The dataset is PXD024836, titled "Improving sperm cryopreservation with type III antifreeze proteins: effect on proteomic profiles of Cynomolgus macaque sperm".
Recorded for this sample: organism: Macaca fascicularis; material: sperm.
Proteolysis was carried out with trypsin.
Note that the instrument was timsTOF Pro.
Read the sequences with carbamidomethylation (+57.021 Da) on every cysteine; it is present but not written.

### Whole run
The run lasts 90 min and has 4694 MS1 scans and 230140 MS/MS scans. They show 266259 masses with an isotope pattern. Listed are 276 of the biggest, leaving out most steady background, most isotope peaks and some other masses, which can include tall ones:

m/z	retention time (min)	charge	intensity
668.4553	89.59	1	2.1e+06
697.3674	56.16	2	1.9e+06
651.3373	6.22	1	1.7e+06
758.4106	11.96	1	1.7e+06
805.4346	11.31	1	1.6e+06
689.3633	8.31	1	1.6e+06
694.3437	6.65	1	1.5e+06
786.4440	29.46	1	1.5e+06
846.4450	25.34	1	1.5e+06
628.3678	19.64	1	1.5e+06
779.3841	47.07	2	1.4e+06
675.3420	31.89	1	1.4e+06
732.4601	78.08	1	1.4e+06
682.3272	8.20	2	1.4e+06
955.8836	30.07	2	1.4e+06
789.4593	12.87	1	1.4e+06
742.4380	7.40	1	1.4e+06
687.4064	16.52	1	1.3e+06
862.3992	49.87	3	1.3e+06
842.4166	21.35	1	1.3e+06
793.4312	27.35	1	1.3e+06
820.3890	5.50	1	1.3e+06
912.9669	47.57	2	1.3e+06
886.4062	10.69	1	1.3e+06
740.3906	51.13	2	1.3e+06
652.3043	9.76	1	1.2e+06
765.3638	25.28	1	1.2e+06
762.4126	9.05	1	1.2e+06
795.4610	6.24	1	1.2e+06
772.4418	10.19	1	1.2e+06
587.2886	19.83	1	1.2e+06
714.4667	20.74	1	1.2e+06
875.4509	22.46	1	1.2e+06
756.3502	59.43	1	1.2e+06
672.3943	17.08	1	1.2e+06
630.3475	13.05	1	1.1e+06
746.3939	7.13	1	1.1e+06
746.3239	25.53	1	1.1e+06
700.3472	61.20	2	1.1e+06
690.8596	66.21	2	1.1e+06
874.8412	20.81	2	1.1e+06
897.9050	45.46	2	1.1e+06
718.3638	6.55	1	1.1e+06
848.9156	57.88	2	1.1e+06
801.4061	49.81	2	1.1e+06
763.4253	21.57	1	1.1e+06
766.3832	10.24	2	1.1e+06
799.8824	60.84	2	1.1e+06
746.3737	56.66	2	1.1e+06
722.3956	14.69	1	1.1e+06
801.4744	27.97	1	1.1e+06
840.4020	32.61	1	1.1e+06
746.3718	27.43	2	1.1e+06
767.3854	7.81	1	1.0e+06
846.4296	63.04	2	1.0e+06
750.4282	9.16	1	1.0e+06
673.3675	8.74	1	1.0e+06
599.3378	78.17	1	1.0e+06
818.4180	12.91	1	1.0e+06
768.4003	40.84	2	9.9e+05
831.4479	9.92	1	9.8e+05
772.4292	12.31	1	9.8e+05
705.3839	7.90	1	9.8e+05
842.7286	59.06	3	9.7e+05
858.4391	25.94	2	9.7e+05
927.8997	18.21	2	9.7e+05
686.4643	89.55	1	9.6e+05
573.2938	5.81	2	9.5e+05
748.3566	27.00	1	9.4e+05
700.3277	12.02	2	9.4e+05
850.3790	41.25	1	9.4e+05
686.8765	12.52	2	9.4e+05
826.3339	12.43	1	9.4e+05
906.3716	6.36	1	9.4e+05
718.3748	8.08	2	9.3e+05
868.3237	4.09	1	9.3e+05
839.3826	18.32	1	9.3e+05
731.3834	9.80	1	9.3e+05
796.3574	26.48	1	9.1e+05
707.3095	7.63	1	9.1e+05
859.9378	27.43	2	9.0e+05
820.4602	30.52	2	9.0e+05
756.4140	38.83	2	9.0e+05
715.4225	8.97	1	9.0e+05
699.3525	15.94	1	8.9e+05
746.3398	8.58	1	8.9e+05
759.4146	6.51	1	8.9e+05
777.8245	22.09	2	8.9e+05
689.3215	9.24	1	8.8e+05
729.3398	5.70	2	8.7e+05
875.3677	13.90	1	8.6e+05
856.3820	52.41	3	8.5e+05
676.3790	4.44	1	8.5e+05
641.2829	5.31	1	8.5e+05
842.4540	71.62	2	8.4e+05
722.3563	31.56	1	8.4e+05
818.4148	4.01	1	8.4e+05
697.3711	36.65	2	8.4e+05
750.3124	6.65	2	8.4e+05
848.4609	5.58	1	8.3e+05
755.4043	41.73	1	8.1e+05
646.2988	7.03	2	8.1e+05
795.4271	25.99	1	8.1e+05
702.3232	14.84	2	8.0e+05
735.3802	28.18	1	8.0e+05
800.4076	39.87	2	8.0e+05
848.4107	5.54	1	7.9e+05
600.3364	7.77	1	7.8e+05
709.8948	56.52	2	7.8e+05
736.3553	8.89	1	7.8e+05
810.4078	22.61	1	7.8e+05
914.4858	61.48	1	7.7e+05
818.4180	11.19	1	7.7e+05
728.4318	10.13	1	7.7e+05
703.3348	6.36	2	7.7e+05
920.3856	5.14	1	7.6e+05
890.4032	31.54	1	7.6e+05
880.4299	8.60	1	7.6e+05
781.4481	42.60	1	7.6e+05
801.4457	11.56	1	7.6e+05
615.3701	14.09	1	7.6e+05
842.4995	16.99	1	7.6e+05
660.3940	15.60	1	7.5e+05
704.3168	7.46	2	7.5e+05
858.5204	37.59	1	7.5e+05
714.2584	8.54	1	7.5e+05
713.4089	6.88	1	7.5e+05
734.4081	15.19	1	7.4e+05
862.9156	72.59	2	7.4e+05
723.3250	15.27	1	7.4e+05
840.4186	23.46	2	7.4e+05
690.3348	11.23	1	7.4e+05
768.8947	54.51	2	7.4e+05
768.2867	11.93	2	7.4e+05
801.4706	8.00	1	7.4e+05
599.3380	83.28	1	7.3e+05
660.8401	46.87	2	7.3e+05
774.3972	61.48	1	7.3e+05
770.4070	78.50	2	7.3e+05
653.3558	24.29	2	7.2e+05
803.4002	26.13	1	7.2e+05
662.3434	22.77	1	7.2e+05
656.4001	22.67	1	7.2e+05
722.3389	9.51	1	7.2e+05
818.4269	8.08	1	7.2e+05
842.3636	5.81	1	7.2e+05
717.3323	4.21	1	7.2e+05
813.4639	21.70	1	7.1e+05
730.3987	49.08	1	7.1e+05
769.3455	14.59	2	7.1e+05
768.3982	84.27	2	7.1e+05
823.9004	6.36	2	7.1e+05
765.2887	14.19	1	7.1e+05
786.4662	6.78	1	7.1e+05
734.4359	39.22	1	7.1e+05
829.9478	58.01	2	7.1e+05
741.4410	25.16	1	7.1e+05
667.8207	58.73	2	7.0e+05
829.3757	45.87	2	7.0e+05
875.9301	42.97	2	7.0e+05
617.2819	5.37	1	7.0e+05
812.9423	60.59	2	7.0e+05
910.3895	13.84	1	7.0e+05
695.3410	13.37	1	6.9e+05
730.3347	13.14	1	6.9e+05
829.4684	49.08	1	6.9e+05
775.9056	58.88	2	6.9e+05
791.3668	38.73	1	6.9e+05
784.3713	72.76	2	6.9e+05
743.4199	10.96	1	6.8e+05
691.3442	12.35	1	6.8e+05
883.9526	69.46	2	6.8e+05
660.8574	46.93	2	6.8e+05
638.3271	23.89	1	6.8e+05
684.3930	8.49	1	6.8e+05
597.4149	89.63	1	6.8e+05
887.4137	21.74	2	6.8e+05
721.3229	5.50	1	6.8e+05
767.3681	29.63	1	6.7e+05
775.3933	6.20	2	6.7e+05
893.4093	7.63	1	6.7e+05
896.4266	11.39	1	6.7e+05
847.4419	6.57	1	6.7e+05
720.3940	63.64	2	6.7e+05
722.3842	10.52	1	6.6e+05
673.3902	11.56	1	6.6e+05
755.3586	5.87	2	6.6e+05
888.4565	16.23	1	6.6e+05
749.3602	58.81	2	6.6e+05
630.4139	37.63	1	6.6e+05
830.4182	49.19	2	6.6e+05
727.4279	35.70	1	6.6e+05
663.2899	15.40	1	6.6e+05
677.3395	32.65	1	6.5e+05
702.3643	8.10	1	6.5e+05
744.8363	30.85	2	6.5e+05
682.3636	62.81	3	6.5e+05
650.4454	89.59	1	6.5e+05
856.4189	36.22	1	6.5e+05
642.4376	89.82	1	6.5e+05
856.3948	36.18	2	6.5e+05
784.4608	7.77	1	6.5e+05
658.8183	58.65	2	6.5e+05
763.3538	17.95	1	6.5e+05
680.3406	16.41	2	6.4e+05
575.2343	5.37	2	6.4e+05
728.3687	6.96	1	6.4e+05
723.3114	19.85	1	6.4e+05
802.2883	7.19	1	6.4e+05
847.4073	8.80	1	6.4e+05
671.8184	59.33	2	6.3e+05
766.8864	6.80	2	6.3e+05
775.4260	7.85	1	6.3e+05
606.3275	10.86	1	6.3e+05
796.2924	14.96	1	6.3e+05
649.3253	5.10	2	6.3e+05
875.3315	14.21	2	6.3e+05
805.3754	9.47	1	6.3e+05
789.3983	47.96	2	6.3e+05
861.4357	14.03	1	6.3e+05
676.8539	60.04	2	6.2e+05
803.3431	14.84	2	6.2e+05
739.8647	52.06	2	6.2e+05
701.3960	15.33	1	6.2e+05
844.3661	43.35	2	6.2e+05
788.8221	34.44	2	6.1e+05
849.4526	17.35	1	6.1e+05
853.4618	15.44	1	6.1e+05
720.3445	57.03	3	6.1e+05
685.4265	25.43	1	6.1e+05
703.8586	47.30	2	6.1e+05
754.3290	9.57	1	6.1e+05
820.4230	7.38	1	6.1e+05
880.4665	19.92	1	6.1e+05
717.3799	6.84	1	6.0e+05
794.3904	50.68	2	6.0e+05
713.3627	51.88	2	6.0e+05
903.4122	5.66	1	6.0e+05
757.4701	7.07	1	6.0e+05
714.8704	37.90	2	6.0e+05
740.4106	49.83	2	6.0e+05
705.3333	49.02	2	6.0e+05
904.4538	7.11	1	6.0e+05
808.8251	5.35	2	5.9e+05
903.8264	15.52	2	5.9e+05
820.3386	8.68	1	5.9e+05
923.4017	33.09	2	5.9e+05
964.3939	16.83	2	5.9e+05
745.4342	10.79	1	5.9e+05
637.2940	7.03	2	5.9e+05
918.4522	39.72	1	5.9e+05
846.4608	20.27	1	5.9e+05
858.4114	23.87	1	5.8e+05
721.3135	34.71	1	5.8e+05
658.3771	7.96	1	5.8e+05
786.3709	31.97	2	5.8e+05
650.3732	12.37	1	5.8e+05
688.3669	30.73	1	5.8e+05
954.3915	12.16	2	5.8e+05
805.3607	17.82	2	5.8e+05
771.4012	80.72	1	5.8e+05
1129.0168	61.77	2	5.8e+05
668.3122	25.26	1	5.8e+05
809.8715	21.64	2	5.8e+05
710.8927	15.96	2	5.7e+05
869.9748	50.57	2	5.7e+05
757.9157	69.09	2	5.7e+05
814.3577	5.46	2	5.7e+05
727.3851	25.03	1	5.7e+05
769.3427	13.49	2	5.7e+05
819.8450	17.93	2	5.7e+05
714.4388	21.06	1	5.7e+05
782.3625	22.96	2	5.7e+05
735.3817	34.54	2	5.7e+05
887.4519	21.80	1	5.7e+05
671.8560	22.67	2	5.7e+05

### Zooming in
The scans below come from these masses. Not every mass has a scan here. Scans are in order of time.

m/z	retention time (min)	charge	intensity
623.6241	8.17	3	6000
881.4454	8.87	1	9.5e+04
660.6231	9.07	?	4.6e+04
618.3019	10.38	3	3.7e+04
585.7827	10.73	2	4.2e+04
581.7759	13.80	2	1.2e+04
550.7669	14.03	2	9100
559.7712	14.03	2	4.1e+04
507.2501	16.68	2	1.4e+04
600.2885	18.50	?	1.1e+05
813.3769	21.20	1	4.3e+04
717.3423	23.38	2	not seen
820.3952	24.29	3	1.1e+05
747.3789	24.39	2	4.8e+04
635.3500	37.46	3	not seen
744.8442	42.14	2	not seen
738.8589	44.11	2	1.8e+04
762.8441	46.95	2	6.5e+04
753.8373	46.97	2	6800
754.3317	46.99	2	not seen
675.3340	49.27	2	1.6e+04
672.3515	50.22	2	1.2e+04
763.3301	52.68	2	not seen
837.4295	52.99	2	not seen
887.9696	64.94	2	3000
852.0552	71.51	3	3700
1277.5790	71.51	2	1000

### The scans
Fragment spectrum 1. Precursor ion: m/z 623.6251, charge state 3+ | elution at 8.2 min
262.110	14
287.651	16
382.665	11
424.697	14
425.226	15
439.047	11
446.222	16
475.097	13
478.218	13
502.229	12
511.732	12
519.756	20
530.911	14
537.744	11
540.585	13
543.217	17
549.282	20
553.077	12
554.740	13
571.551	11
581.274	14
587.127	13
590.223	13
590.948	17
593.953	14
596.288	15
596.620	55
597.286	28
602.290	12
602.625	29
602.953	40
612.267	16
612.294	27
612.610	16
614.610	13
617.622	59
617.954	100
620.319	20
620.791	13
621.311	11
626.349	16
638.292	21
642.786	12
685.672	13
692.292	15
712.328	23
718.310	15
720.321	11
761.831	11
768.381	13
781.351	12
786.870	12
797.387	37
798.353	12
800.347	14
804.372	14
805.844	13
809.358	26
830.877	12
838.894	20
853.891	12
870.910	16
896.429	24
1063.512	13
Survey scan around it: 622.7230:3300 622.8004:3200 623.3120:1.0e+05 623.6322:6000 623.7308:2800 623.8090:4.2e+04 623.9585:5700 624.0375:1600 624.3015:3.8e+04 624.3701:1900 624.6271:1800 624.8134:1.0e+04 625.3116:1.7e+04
First choice: QM[+15.9949]S[-18.0106]QRESKEFADSISK (0.15); or QM[+15.9949]SQRES[-18.0106]KEFADSISK (0.15); or QM[+15.9949]SQRE[-18.0106]SKEFADSISK (0.10)
The fragments leave the site open.
Labelled peaks, assuming the first:
mz,ion
617.954,prec-NH3+++
617.622,prec-H2O+++
797.387,y14++
612.294,y11-NH3++
809.358,b14-H2O++
896.429,y8
549.282,y5
620.319,y6
870.910,y15++
718.310,b12++
478.218,b8-H2O++
781.351,b7-CH4SO
602.290,prec-CH4SO+++
761.831,b13++

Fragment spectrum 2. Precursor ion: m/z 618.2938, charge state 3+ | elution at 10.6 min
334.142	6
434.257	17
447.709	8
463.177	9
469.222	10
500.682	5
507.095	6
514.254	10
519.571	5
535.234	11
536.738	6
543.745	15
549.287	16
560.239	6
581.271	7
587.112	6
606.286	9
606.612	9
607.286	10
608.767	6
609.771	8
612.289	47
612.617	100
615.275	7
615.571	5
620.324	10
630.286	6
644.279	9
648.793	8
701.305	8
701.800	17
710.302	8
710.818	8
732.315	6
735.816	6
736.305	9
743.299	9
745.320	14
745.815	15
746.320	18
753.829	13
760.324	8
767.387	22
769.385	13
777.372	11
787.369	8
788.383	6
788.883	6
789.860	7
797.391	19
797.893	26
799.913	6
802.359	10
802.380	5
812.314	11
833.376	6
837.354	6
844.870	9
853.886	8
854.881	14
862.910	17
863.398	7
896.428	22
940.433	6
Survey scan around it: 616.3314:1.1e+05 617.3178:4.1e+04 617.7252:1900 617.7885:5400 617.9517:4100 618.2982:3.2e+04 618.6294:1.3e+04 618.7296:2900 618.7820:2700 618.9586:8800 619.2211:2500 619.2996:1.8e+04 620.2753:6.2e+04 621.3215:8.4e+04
First choice: QMSQRES[-18.0106]KEFADSISK (0.50); or QMS[-18.0106]QRESKEFADSISK (0.20); or QMSQRE[-18.0106]SKEFADSISK (0.15)
The fragments leave the site open.
Labelled peaks, assuming the first:
mz,ion
612.617,prec-NH3+++
612.289,prec-H2O+++
797.893,y14++ 13C
767.387,y7
896.428,y8
797.391,y14++
701.800,b12-NH3++
862.910,y15++
434.257,y4
549.287,y5
543.745,b9++
745.320,b13-NH3++
753.829,b13++
535.234,b9-NH3++
620.324,y6
463.177,int(EFAD)
701.305,b12-H2O++
853.886,b15++
788.883,y14-NH3++
788.383,y14-H2O++
608.767,b10-NH3++

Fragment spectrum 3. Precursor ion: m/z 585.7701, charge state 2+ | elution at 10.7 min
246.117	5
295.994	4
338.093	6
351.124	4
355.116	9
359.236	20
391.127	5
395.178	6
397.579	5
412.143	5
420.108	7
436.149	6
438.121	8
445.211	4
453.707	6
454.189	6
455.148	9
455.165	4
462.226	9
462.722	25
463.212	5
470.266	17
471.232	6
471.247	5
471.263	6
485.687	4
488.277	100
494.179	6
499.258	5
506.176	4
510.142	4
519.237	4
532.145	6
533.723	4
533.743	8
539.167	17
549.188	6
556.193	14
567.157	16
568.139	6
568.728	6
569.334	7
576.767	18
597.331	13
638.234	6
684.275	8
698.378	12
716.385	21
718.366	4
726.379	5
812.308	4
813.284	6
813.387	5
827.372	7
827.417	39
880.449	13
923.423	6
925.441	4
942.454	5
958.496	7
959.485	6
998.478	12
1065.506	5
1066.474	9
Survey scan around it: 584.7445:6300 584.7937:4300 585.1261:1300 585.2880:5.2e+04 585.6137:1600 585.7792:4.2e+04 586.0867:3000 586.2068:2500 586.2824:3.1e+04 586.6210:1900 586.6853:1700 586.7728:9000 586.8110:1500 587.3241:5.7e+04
First choice: DGGNQ[-17.0265]EVEIAR (0.55); or DGGN[-17.0265]QEVEIAR (0.15)
The fragments leave the site open.
Labelled peaks, assuming the first:
mz,ion
488.277,y4
827.417,y7
462.722,y8-NH3++
716.385,y6
359.236,y3
576.767,prec-H2O++
470.266,y4-H2O
567.157,b6-NH3
998.478,y9
698.378,y6-H2O
462.226,y8-H2O++
455.148,b5
438.121,b5-NH3
569.334,y5-H2O
454.189,int(NQ[-17.0265]EV)
471.232,y8++
412.143,int(GNQ[-17.0265]E)
471.247,y4-NH3

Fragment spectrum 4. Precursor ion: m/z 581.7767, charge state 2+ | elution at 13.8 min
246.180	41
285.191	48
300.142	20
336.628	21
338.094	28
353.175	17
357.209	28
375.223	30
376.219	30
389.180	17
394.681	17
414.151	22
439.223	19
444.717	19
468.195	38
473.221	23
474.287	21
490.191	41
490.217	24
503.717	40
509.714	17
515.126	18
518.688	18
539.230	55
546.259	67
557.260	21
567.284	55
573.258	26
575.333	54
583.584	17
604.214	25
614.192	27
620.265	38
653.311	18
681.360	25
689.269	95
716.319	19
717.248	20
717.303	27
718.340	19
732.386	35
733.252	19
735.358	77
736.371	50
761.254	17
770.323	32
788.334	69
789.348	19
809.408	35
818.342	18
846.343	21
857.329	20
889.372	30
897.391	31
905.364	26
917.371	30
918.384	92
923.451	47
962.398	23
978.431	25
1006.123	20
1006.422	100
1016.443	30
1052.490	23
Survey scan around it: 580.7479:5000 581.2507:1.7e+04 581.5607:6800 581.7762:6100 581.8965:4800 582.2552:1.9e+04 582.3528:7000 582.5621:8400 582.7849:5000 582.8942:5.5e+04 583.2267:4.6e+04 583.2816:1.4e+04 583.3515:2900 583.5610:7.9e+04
First choice: ALT[-18.0106]CCTVEVK (0.90)
Labelled peaks:
mz,ion
689.269,b6
735.358,y6
788.334,b7
546.259,y9++
575.333,y5
246.180,y2
490.191,int(CTVE)
770.323,b7-H2O
1016.443,b9
917.371,b8
375.223,y3
357.209,y3-H2O
573.258,prec-NH3++
978.431,y8
474.287,y4
718.340,y6-NH3

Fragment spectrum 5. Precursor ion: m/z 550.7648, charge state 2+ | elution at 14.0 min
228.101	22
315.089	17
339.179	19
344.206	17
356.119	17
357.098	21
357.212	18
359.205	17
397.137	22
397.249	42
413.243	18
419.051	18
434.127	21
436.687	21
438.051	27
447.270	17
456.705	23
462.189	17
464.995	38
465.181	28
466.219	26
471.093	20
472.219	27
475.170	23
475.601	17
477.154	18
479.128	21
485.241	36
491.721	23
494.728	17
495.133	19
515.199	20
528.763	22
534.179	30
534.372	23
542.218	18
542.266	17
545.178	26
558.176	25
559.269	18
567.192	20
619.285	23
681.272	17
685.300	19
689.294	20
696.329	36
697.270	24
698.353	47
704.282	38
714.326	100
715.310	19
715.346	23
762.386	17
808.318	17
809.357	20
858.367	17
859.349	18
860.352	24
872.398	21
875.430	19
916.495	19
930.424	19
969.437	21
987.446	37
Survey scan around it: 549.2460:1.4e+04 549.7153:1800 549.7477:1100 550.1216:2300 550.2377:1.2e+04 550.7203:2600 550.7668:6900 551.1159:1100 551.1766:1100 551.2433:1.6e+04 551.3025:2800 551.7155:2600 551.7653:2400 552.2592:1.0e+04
First choice: LGSFSD[-18.0106]DLHK (0.10); or LGSFSDD[-18.0106]LHK (0.10); or LGSFS[-18.0106]DDLHK (0.10); or LGS[-18.0106]FSDDLHK (0.05)
The fragments leave the site open.
Labelled peaks, assuming the first:
mz,ion
397.249,y3
704.282,b7
987.446,y9
696.329,y6
969.437,y9-H2O
930.424,y8

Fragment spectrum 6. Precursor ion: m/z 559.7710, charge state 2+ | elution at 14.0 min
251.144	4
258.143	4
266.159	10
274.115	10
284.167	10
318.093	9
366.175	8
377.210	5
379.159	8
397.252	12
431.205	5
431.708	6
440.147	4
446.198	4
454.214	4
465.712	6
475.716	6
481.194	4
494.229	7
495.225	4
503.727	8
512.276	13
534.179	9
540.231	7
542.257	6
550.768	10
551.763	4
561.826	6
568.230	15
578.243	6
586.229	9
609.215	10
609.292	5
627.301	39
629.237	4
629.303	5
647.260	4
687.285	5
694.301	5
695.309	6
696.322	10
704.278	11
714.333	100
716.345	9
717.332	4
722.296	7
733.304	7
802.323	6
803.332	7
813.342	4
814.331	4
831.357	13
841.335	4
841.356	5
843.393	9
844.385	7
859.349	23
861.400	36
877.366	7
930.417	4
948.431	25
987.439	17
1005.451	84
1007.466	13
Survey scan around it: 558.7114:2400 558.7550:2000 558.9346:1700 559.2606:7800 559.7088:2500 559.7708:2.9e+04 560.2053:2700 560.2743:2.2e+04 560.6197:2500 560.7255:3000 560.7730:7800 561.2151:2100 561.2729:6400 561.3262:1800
First choice: LGSFSDDLHK (0.99)
Labelled peaks:
mz,ion
714.333,y6
1005.451,y9
627.301,y5
861.400,y7
948.431,y8
987.439,y9-H2O
512.276,y4
397.252,y3
704.278,b7-H2O
696.322,y6-H2O
266.159,y2-H2O
550.768,prec-H2O++
284.167,y2
843.393,y7-H2O
379.159,int(GSFS)
366.175,int(DLH)
722.296,b7
494.229,y9-H2O++
465.712,y8-H2O++
609.292,y5-H2O
431.205,y7++
930.417,y8-H2O
258.143,b3

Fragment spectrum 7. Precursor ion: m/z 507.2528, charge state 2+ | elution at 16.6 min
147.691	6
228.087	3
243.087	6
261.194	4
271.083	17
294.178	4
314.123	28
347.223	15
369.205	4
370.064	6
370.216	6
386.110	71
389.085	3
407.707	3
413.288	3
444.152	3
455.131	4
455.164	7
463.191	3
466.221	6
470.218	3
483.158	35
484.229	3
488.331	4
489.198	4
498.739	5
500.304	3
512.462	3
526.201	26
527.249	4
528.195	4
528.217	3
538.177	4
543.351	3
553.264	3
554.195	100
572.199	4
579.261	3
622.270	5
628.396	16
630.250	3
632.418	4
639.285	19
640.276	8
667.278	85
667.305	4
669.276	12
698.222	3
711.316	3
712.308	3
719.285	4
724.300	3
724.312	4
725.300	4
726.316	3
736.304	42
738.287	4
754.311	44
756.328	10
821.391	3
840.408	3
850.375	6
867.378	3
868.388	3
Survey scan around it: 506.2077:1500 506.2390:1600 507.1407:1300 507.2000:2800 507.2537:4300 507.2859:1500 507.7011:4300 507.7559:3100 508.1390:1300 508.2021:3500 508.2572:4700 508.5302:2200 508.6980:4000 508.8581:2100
First choice: not identified

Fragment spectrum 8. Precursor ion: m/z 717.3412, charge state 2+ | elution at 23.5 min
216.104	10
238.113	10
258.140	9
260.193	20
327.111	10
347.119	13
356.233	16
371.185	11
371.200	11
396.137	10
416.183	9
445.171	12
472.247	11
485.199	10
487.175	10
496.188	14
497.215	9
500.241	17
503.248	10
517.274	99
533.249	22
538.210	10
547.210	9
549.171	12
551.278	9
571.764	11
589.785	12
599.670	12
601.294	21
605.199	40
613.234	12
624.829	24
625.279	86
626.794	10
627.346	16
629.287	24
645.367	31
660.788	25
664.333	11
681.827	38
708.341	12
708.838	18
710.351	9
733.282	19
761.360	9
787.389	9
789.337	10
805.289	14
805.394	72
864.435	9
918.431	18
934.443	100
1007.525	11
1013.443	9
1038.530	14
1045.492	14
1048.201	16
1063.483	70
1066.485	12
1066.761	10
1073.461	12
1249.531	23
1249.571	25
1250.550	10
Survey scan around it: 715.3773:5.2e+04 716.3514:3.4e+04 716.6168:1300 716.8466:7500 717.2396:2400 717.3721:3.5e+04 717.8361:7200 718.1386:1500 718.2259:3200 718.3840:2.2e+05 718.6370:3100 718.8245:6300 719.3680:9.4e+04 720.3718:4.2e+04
First choice: ALWEECKPCLK (0.99)
Labelled peaks:
mz,ion
934.443,y7
517.274,y4
625.279,y9++
805.394,y6
1063.483,y8
605.199,int(WEEC)
681.827,y10++
645.367,y5
1249.571,y9
629.287,b5
601.294,a5
260.193,y2
708.838,prec-NH3++
500.241,b4
1045.492,y8-H2O
708.341,prec-H2O++
371.200,b3
472.247,a4
547.210,int(EECK)

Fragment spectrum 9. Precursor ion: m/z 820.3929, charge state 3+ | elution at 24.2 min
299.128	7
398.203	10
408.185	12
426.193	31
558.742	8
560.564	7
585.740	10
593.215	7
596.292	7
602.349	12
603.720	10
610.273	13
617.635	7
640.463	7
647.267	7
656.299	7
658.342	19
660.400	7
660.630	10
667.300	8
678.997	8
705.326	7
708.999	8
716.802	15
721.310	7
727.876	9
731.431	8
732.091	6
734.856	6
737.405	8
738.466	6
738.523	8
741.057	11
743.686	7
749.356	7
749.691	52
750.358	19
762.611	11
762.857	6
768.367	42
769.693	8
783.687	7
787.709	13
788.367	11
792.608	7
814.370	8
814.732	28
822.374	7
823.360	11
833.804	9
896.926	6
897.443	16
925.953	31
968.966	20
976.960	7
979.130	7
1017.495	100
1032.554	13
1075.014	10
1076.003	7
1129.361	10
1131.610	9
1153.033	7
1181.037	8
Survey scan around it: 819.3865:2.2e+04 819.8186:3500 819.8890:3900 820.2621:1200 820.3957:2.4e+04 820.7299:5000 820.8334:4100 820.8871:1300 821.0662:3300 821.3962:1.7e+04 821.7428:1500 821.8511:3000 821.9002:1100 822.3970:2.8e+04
First choice: VGGPDPSGPQDHPSVSSQQLGSGLR (0.90)
Labelled peaks:
mz,ion
1017.495,y20++
768.367,y23+++
426.193,b5
814.732,prec-NH3+++
968.966,y19++
658.342,y13++
610.273,b7
1032.554,y10
408.185,b5-H2O
602.349,y6
398.203,a5
1075.014,y21++
1131.610,y11
667.300,b8
749.356,y22+++
705.326,b15-H2O++
976.960,b20-H2O++
896.926,y17++

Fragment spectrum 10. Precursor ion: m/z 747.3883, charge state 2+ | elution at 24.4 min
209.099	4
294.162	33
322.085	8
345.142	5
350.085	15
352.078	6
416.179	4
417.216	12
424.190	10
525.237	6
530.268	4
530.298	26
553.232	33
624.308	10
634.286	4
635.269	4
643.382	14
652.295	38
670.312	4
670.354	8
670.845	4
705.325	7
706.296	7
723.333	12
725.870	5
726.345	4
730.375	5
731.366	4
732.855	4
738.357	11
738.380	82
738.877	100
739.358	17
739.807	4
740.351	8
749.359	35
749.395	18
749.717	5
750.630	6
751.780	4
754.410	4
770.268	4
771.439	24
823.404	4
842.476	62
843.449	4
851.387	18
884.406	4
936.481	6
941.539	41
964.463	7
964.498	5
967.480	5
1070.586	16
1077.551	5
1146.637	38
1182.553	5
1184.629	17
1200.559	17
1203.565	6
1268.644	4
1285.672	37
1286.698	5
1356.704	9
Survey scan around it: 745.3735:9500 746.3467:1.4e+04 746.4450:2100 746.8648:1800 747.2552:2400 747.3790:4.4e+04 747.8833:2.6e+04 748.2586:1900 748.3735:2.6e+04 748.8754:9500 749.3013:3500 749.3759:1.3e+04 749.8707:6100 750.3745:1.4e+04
First choice: HATNEVAQLIQGGR (0.99)
Labelled peaks:
mz,ion
738.877,prec-NH3++
738.380,prec-H2O++
842.476,y8
941.539,y9
652.295,b6
1285.672,y12
553.232,b5
530.298,y5
771.439,y7
851.387,b8
1184.629,y11
1070.586,y10
643.382,y6
417.216,y4
723.333,b7
624.308,a6
424.190,b4
1356.704,y13
670.354,y13-NH3++
705.325,b7-H2O
964.463,b9
525.237,a5
936.481,a9
1077.551,b10
634.286,b6-H2O
209.099,b2
635.269,b6-NH3
754.410,y7-NH3
1268.644,y12-NH3

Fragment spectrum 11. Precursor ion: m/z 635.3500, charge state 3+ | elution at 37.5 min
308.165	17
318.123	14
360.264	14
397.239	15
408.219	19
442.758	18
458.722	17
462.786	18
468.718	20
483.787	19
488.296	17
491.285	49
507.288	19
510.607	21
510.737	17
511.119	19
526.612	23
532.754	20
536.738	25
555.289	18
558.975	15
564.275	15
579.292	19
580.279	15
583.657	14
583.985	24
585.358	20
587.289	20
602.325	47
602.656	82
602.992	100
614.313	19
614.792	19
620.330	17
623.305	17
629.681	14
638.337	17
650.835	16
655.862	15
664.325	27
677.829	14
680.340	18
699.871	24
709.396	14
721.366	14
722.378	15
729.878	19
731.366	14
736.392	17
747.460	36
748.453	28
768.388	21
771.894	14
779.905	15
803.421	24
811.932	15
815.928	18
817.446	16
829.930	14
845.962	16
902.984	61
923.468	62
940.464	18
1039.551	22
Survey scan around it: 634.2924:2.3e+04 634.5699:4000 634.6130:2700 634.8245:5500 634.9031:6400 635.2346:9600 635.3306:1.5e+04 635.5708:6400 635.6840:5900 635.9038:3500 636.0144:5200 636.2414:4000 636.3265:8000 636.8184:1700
First choice: VGGLT[-18.0106]PSLSEPHSTLVTVK (0.40); or VGGLTPS[-18.0106]LSEPHSTLVTVK (0.35); or VGGLTPSLS[-18.0106]EPHSTLVTVK (0.05)
The fragments leave the site open.
Labelled peaks, assuming the first:
mz,ion
602.992,y18+++ 13C2
602.656,y18+++ 13C
923.468,b10
902.984,y18++
491.285,y9++
602.325,y18+++
747.460,y7
664.325,b14-H2O++
729.878,b15++
579.292,b12++
507.288,b6
442.758,y8++
845.962,y16++
655.862,y12++
829.930,b17++

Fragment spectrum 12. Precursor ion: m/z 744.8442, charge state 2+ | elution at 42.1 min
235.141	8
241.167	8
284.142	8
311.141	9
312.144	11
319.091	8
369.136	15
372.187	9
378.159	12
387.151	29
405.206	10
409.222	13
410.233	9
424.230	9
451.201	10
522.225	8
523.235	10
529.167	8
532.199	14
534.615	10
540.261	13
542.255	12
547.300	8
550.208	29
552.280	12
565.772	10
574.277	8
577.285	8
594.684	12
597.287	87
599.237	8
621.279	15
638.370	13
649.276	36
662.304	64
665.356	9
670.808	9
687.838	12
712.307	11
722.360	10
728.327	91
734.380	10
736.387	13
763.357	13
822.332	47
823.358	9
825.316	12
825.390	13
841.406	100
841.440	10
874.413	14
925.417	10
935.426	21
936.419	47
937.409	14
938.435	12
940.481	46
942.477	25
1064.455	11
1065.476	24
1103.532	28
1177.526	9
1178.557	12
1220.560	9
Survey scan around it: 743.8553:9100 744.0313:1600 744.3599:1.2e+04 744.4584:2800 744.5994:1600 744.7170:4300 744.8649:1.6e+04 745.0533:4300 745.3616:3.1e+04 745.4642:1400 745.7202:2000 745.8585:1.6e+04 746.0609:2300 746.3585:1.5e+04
First choice: NGVDYVIMGMPHR (0.90)
Labelled peaks:
mz,ion
841.406,y7
728.327,y6
597.287,y5
940.481,y8
649.276,b12-NH3++
1103.532,y9
369.136,b4-NH3
874.413,b8-H2O
532.199,b5-NH3
409.222,y3
540.261,y4
687.838,y12++
378.159,int(VDY)
552.280,y9++
523.235,y4-NH3
1177.526,b11

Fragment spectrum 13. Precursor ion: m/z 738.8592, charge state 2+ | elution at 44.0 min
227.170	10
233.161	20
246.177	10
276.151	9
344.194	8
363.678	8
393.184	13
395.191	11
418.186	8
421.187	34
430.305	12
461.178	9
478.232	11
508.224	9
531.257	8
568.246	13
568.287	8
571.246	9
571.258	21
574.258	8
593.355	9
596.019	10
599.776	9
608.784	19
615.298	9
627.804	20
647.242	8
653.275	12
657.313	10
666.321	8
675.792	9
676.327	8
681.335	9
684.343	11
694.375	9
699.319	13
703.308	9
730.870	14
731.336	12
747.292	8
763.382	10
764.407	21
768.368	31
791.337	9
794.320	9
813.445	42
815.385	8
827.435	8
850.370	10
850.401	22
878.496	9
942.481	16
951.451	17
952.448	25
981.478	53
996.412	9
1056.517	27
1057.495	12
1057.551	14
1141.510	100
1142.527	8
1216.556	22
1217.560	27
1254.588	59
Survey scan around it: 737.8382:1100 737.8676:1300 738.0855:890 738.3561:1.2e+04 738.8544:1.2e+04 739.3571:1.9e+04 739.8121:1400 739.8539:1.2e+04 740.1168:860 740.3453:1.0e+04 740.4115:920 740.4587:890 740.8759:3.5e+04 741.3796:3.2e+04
First choice: FICNEGYYLIGK (0.99)
Labelled peaks:
mz,ion
813.445,y7
421.187,b3
1217.560,y10 13C
1056.517,y9
1216.556,y10
233.161,a2
608.784,y10++
942.481,y8
430.305,y4
599.776,y10-H2O++
593.355,y5
647.242,b5-NH3

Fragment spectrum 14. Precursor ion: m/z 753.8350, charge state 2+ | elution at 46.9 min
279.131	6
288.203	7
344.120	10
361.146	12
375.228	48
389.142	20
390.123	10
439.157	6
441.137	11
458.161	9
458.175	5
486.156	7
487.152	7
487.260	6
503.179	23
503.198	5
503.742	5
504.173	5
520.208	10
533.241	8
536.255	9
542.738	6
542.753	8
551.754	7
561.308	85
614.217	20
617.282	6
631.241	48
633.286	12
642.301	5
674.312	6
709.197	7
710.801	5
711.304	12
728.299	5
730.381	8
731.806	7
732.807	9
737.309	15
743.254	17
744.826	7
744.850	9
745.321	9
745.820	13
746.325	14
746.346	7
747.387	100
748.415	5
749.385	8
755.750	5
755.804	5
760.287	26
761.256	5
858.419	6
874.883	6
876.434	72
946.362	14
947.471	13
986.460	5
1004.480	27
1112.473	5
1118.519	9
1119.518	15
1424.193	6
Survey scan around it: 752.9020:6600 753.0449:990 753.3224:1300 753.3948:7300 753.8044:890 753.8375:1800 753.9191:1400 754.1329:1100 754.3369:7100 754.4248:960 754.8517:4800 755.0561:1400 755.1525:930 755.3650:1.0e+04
First choice: [-18.0106]-ENYNQEWWSLR (0.75)
Labelled peaks:
mz,ion
747.387,y5
561.308,y4
876.434,y6
375.228,y3
631.241,b5
1004.480,y7
760.287,b6
614.217,b5-NH3
389.142,b3
743.254,b6-NH3
946.362,b7
746.325,prec-NH3++ 13C2
745.820,prec-NH3++ 13C
361.146,a3
520.208,int(NYNQ)
745.321,prec-NH3++
1118.519,y8
744.826,prec-H2O++
288.203,y2
486.156,b4-NH3
858.419,y6-H2O
503.198,b4
986.460,y7-H2O

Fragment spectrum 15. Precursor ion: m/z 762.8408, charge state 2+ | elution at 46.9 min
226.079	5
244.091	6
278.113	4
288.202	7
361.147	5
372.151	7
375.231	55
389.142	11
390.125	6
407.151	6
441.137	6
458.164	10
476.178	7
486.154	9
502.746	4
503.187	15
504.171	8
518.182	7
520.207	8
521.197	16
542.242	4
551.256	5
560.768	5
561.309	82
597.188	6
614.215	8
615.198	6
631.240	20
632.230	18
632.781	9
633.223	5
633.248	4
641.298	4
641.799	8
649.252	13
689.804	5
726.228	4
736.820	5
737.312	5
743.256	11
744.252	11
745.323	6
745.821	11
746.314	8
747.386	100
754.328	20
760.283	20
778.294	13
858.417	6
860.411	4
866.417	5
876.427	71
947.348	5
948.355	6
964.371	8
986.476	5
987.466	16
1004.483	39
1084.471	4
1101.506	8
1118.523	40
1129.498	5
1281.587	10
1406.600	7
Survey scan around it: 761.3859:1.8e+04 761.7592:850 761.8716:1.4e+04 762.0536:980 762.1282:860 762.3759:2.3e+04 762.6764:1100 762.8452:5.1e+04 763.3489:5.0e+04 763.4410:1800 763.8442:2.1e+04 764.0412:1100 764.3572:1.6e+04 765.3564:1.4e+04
First choice: ENYNQEWWSLR (0.99)
Labelled peaks:
mz,ion
747.386,y5
561.309,y4
876.427,y6
375.231,y3
1118.523,y8
1004.483,y7
631.240,b5-H2O
760.283,b6-H2O
754.328,prec-NH3++
632.230,b5-NH3
521.197,b4
987.466,y7-NH3
503.187,b4-H2O
649.252,b5
778.294,b6
389.142,b3-H2O
1281.587,y9
632.781,y9-NH3++
504.171,b4-NH3
964.371,b7
1101.506,y8-NH3
520.207,int(NYNQ)
288.202,y2
372.151,int(NQE)
244.091,b2
390.125,b3-NH3
407.151,b3
858.417,y6-H2O
226.079,b2-H2O
986.476,y7-H2O
551.256,y8-NH3++
689.804,y10-NH3++
947.348,b7-NH3
278.113,int(NY)
502.746,y7++
641.298,y9++

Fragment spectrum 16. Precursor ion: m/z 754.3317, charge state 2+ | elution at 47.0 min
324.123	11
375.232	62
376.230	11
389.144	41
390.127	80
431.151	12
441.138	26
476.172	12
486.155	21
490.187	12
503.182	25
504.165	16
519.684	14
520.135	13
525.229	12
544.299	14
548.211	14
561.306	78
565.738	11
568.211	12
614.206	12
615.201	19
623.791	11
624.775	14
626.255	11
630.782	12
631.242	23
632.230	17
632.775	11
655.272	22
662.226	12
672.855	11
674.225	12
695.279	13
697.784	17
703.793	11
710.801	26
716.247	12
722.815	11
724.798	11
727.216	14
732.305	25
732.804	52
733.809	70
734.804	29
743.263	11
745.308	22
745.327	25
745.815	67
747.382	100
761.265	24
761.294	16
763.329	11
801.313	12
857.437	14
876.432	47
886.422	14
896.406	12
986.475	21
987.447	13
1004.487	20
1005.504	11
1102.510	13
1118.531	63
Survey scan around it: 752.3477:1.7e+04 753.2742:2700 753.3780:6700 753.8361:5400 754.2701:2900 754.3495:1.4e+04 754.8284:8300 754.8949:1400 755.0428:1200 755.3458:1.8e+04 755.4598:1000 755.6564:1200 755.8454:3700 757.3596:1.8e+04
Relative to scan 15, the neutral mass is about 17.02 Da lighter. Recurring here: scan 15's y3, y4, y5, y6, y7 and y8. Moved by the same mass: scan 15's b3 to 390.127, b5 to 632.230, b6 to 761.265.
First choice: EN[-17.0265]YNQEWWSLR (0.70)
Labelled peaks:
mz,ion
747.382,y5
390.127,b3
561.306,y4
745.815,prec-NH3++
1118.531,y8
375.232,y3
876.432,y6
503.182,int(N[-17.0265]YNQ)
745.327,prec-H2O++
761.265,b6
486.155,b4-H2O
986.475,y7-H2O
1004.487,y7
615.201,b5-NH3
632.230,b5
504.165,b4
987.447,y7-NH3
476.172,a4
614.206,b5-H2O
632.775,y9-NH3++
743.263,b6-H2O

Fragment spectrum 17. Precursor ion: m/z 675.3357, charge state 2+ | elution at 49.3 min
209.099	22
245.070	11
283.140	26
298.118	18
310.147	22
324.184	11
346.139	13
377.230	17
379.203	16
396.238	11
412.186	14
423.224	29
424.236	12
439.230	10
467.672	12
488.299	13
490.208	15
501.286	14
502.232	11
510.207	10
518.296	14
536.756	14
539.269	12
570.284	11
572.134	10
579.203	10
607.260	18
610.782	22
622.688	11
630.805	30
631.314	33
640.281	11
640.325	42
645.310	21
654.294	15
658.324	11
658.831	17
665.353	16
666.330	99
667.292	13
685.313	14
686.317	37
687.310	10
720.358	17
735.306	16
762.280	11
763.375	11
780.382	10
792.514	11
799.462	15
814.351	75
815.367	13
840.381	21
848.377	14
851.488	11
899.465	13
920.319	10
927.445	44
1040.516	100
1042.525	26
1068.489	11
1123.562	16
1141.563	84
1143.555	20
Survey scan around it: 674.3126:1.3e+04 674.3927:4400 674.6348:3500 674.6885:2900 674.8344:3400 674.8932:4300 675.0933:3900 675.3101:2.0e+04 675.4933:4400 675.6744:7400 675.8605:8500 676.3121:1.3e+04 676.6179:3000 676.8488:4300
First choice: AHTLLEDFEFK (0.99)
Labelled peaks:
mz,ion
1040.516,y8
666.330,prec-H2O++
1141.563,y9
814.351,y6
927.445,b8
630.805,y10-H2O++
209.099,b2
310.147,b3
1123.562,y9-H2O
665.353,b6
685.313,y5
570.284,y4
780.382,b7

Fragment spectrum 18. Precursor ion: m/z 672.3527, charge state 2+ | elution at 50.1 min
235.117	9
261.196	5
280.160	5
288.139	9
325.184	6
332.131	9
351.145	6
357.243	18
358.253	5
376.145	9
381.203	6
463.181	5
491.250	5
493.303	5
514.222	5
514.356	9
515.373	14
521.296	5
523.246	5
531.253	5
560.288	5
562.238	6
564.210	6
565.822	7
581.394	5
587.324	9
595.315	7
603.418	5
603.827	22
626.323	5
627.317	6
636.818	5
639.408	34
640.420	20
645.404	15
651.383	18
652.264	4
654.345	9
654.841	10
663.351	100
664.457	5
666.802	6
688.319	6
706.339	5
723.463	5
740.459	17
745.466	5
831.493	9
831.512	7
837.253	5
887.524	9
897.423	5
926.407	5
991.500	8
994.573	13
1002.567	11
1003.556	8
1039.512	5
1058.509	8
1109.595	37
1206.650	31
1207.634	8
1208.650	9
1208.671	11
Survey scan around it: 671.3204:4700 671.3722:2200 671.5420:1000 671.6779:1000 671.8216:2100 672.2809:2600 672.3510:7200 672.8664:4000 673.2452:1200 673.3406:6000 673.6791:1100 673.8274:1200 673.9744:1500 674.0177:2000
First choice: HPDYSVMLLLR (0.99)
Labelled peaks:
mz,ion
663.351,prec-H2O++
1109.595,y9
1206.650,y10
603.827,y10++
645.404,y5
994.573,y8
332.131,b3-H2O
376.145,int(PDY)
235.117,b2
831.512,y7
595.315,y10-NH3++
463.181,int(PDYS)

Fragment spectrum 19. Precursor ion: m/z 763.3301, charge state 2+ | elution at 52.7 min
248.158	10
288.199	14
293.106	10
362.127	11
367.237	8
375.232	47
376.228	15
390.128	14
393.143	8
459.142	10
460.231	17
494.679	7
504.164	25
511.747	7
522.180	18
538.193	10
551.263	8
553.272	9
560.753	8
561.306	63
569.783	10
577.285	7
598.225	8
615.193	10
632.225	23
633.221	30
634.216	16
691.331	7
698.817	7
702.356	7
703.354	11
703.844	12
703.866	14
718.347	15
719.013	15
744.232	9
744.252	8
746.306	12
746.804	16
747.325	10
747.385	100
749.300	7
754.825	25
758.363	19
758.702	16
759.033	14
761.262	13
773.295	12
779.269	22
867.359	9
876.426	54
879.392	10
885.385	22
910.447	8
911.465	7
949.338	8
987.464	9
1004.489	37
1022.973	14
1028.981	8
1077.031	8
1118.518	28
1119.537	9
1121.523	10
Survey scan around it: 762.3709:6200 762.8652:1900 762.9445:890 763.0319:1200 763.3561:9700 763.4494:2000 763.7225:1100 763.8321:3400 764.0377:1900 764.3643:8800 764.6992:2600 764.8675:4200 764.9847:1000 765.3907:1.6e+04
Compared with scan 15, this peptide measures about 0.98 Da heavier. The peaks in common include scan 15's y2, y3, y4, y5, y6, y7 and y8. Shifted by that mass: that scan's b4 to 522.180, b6 to 779.269.
First choice: EN[+0.9840]YNQEWWSLR (0.95)
Labelled peaks:
mz,ion
747.385,y5
561.306,y4
876.426,y6
375.232,y3
1004.489,y7
633.221,b5-NH3
1118.518,y8
754.825,prec-NH3++
504.164,b4-H2O
632.225,b5-H2O
779.269,b6
522.180,b4
288.199,y2
390.128,b3-H2O
761.262,b6-H2O
987.464,y7-NH3
551.263,y8-NH3++
698.817,y10++

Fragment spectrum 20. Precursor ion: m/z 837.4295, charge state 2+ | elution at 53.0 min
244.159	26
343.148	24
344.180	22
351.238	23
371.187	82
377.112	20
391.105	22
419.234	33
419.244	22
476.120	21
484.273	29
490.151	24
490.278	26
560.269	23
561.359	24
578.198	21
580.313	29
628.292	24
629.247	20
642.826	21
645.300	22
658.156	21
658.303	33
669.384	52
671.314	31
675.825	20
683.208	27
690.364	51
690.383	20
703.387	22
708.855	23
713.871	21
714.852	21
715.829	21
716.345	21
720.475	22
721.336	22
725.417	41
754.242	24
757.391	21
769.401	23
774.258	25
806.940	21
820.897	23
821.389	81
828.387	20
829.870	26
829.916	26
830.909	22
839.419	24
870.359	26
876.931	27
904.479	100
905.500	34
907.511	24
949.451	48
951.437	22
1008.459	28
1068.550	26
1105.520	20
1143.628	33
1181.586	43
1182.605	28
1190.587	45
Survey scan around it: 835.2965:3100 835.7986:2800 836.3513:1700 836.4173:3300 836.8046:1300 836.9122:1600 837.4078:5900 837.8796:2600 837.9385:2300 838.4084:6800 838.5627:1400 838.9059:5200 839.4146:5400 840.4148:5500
First choice: IEQLQIQMEAAPFR (0.99)
Labelled peaks:
mz,ion
371.187,b3
821.389,y7
690.364,y6
949.451,y8
1190.587,y10
725.417,b6
484.273,b4
490.278,y4
419.244,y3

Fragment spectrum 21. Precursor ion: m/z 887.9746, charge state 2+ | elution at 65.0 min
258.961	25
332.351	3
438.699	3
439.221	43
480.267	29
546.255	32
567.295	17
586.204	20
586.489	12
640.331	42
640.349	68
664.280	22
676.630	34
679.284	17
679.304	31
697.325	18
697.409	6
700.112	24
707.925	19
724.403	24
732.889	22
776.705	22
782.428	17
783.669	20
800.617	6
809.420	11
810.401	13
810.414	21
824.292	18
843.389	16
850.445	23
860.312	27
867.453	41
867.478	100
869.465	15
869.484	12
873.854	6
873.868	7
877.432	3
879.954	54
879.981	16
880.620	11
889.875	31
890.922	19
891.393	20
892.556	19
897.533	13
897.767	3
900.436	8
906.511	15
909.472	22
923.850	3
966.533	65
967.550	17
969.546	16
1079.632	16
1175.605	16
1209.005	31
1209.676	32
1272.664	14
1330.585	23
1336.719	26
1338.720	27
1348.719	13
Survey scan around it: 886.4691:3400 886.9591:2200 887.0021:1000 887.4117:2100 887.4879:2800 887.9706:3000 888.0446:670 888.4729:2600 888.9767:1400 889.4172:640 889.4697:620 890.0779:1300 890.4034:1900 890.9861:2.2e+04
First choice: PNVQQEIVNIHNTLR (0.99)
Labelled peaks:
mz,ion
867.478,y7
640.349,y5
966.533,y8
439.221,b4
679.304,b6-NH3
1336.719,y11
850.445,y7-NH3
732.889,y12++
567.295,b5
782.428,y13++
1079.632,y9
1272.664,b11
809.420,b7

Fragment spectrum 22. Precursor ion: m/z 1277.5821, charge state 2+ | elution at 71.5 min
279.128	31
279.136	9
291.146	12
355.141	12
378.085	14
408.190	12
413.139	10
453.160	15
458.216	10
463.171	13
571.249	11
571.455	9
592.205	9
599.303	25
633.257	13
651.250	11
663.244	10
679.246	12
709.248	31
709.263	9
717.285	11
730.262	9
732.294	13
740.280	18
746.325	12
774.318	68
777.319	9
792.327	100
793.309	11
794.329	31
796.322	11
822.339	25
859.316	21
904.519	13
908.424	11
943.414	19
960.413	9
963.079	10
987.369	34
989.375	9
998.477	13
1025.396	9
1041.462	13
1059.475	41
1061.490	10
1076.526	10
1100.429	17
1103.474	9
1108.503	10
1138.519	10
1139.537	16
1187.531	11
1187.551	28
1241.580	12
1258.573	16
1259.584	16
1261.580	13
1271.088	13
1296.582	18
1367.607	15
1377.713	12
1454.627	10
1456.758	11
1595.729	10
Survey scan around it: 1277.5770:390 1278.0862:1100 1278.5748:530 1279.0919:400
First choice: CCGLTSLPAVQAPVIQECYQPY (0.90)
Labelled peaks:
mz,ion
792.327,b7
774.318,b7-H2O
1059.475,b10
987.369,y7
279.128,y2
1187.551,b11
859.316,y6
1296.582,y10
1259.584,b12 13C
1258.573,b12
1367.607,y11
378.085,b3
1041.462,b10-H2O
679.246,b6
651.250,a6
592.205,b5
960.413,b9

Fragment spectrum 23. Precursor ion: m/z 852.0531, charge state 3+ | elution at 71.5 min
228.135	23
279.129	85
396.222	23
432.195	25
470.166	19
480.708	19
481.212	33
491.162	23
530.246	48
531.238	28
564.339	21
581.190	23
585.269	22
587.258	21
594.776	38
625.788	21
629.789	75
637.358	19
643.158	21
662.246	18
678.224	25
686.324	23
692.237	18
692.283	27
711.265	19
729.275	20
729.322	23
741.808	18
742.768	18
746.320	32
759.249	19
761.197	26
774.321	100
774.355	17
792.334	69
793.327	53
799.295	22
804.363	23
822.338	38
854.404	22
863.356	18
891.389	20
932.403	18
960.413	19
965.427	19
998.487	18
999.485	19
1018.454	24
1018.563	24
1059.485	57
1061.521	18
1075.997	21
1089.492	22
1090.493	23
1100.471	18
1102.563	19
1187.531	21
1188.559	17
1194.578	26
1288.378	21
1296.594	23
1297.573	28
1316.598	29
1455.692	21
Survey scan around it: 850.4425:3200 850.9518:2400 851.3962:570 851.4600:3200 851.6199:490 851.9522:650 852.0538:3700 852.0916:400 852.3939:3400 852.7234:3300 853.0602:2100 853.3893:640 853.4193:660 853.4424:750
The same neutral mass as scan 22, at another charge and at about the same time. Shared peaks include that scan's b7, b9, b10, b11, y2 and y10.
First choice: CCGLTSLPAVQAPVIQECYQPY (0.90)
Labelled peaks:
mz,ion
774.321,b7-H2O
279.129,y2
792.334,b7
1059.485,b10
491.162,b4
1296.594,y10
396.222,int(PAVQ)
1187.531,b11
960.413,b9
1100.471,y8

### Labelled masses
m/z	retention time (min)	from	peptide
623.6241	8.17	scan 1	QM[+15.9949]S[-18.0106]QRESKEFADSISK (only a guess)
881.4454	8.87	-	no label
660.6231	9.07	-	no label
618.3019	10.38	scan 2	QMSQRES[-18.0106]KEFADSISK (site uncertain)
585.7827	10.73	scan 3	DGGNQ[-17.0265]EVEIAR (uncertain)
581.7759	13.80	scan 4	ALT[-18.0106]CCTVEVK
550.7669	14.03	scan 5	LGSFSD[-18.0106]DLHK (only a guess)
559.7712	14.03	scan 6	LGSFSDDLHK
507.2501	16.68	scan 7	no label
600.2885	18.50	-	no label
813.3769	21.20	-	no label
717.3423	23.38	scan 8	ALWEECKPCLK
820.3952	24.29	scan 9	VGGPDPSGPQDHPSVSSQQLGSGLR
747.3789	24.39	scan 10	HATNEVAQLIQGGR
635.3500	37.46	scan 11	VGGLT[-18.0106]PSLSEPHSTLVTVK (only a guess)
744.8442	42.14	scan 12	NGVDYVIMGMPHR
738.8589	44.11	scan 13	FICNEGYYLIGK
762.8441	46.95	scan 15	ENYNQEWWSLR
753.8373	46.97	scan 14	[-18.0106]-ENYNQEWWSLR (uncertain)
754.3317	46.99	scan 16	EN[-17.0265]YNQEWWSLR (uncertain)
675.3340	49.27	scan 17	AHTLLEDFEFK
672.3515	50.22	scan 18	HPDYSVMLLLR
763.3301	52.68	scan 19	EN[+0.9840]YNQEWWSLR
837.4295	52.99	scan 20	IEQLQIQMEAAPFR
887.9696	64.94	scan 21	PNVQQEIVNIHNTLR
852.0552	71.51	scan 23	CCGLTSLPAVQAPVIQECYQPY
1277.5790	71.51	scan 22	CCGLTSLPAVQAPVIQECYQPY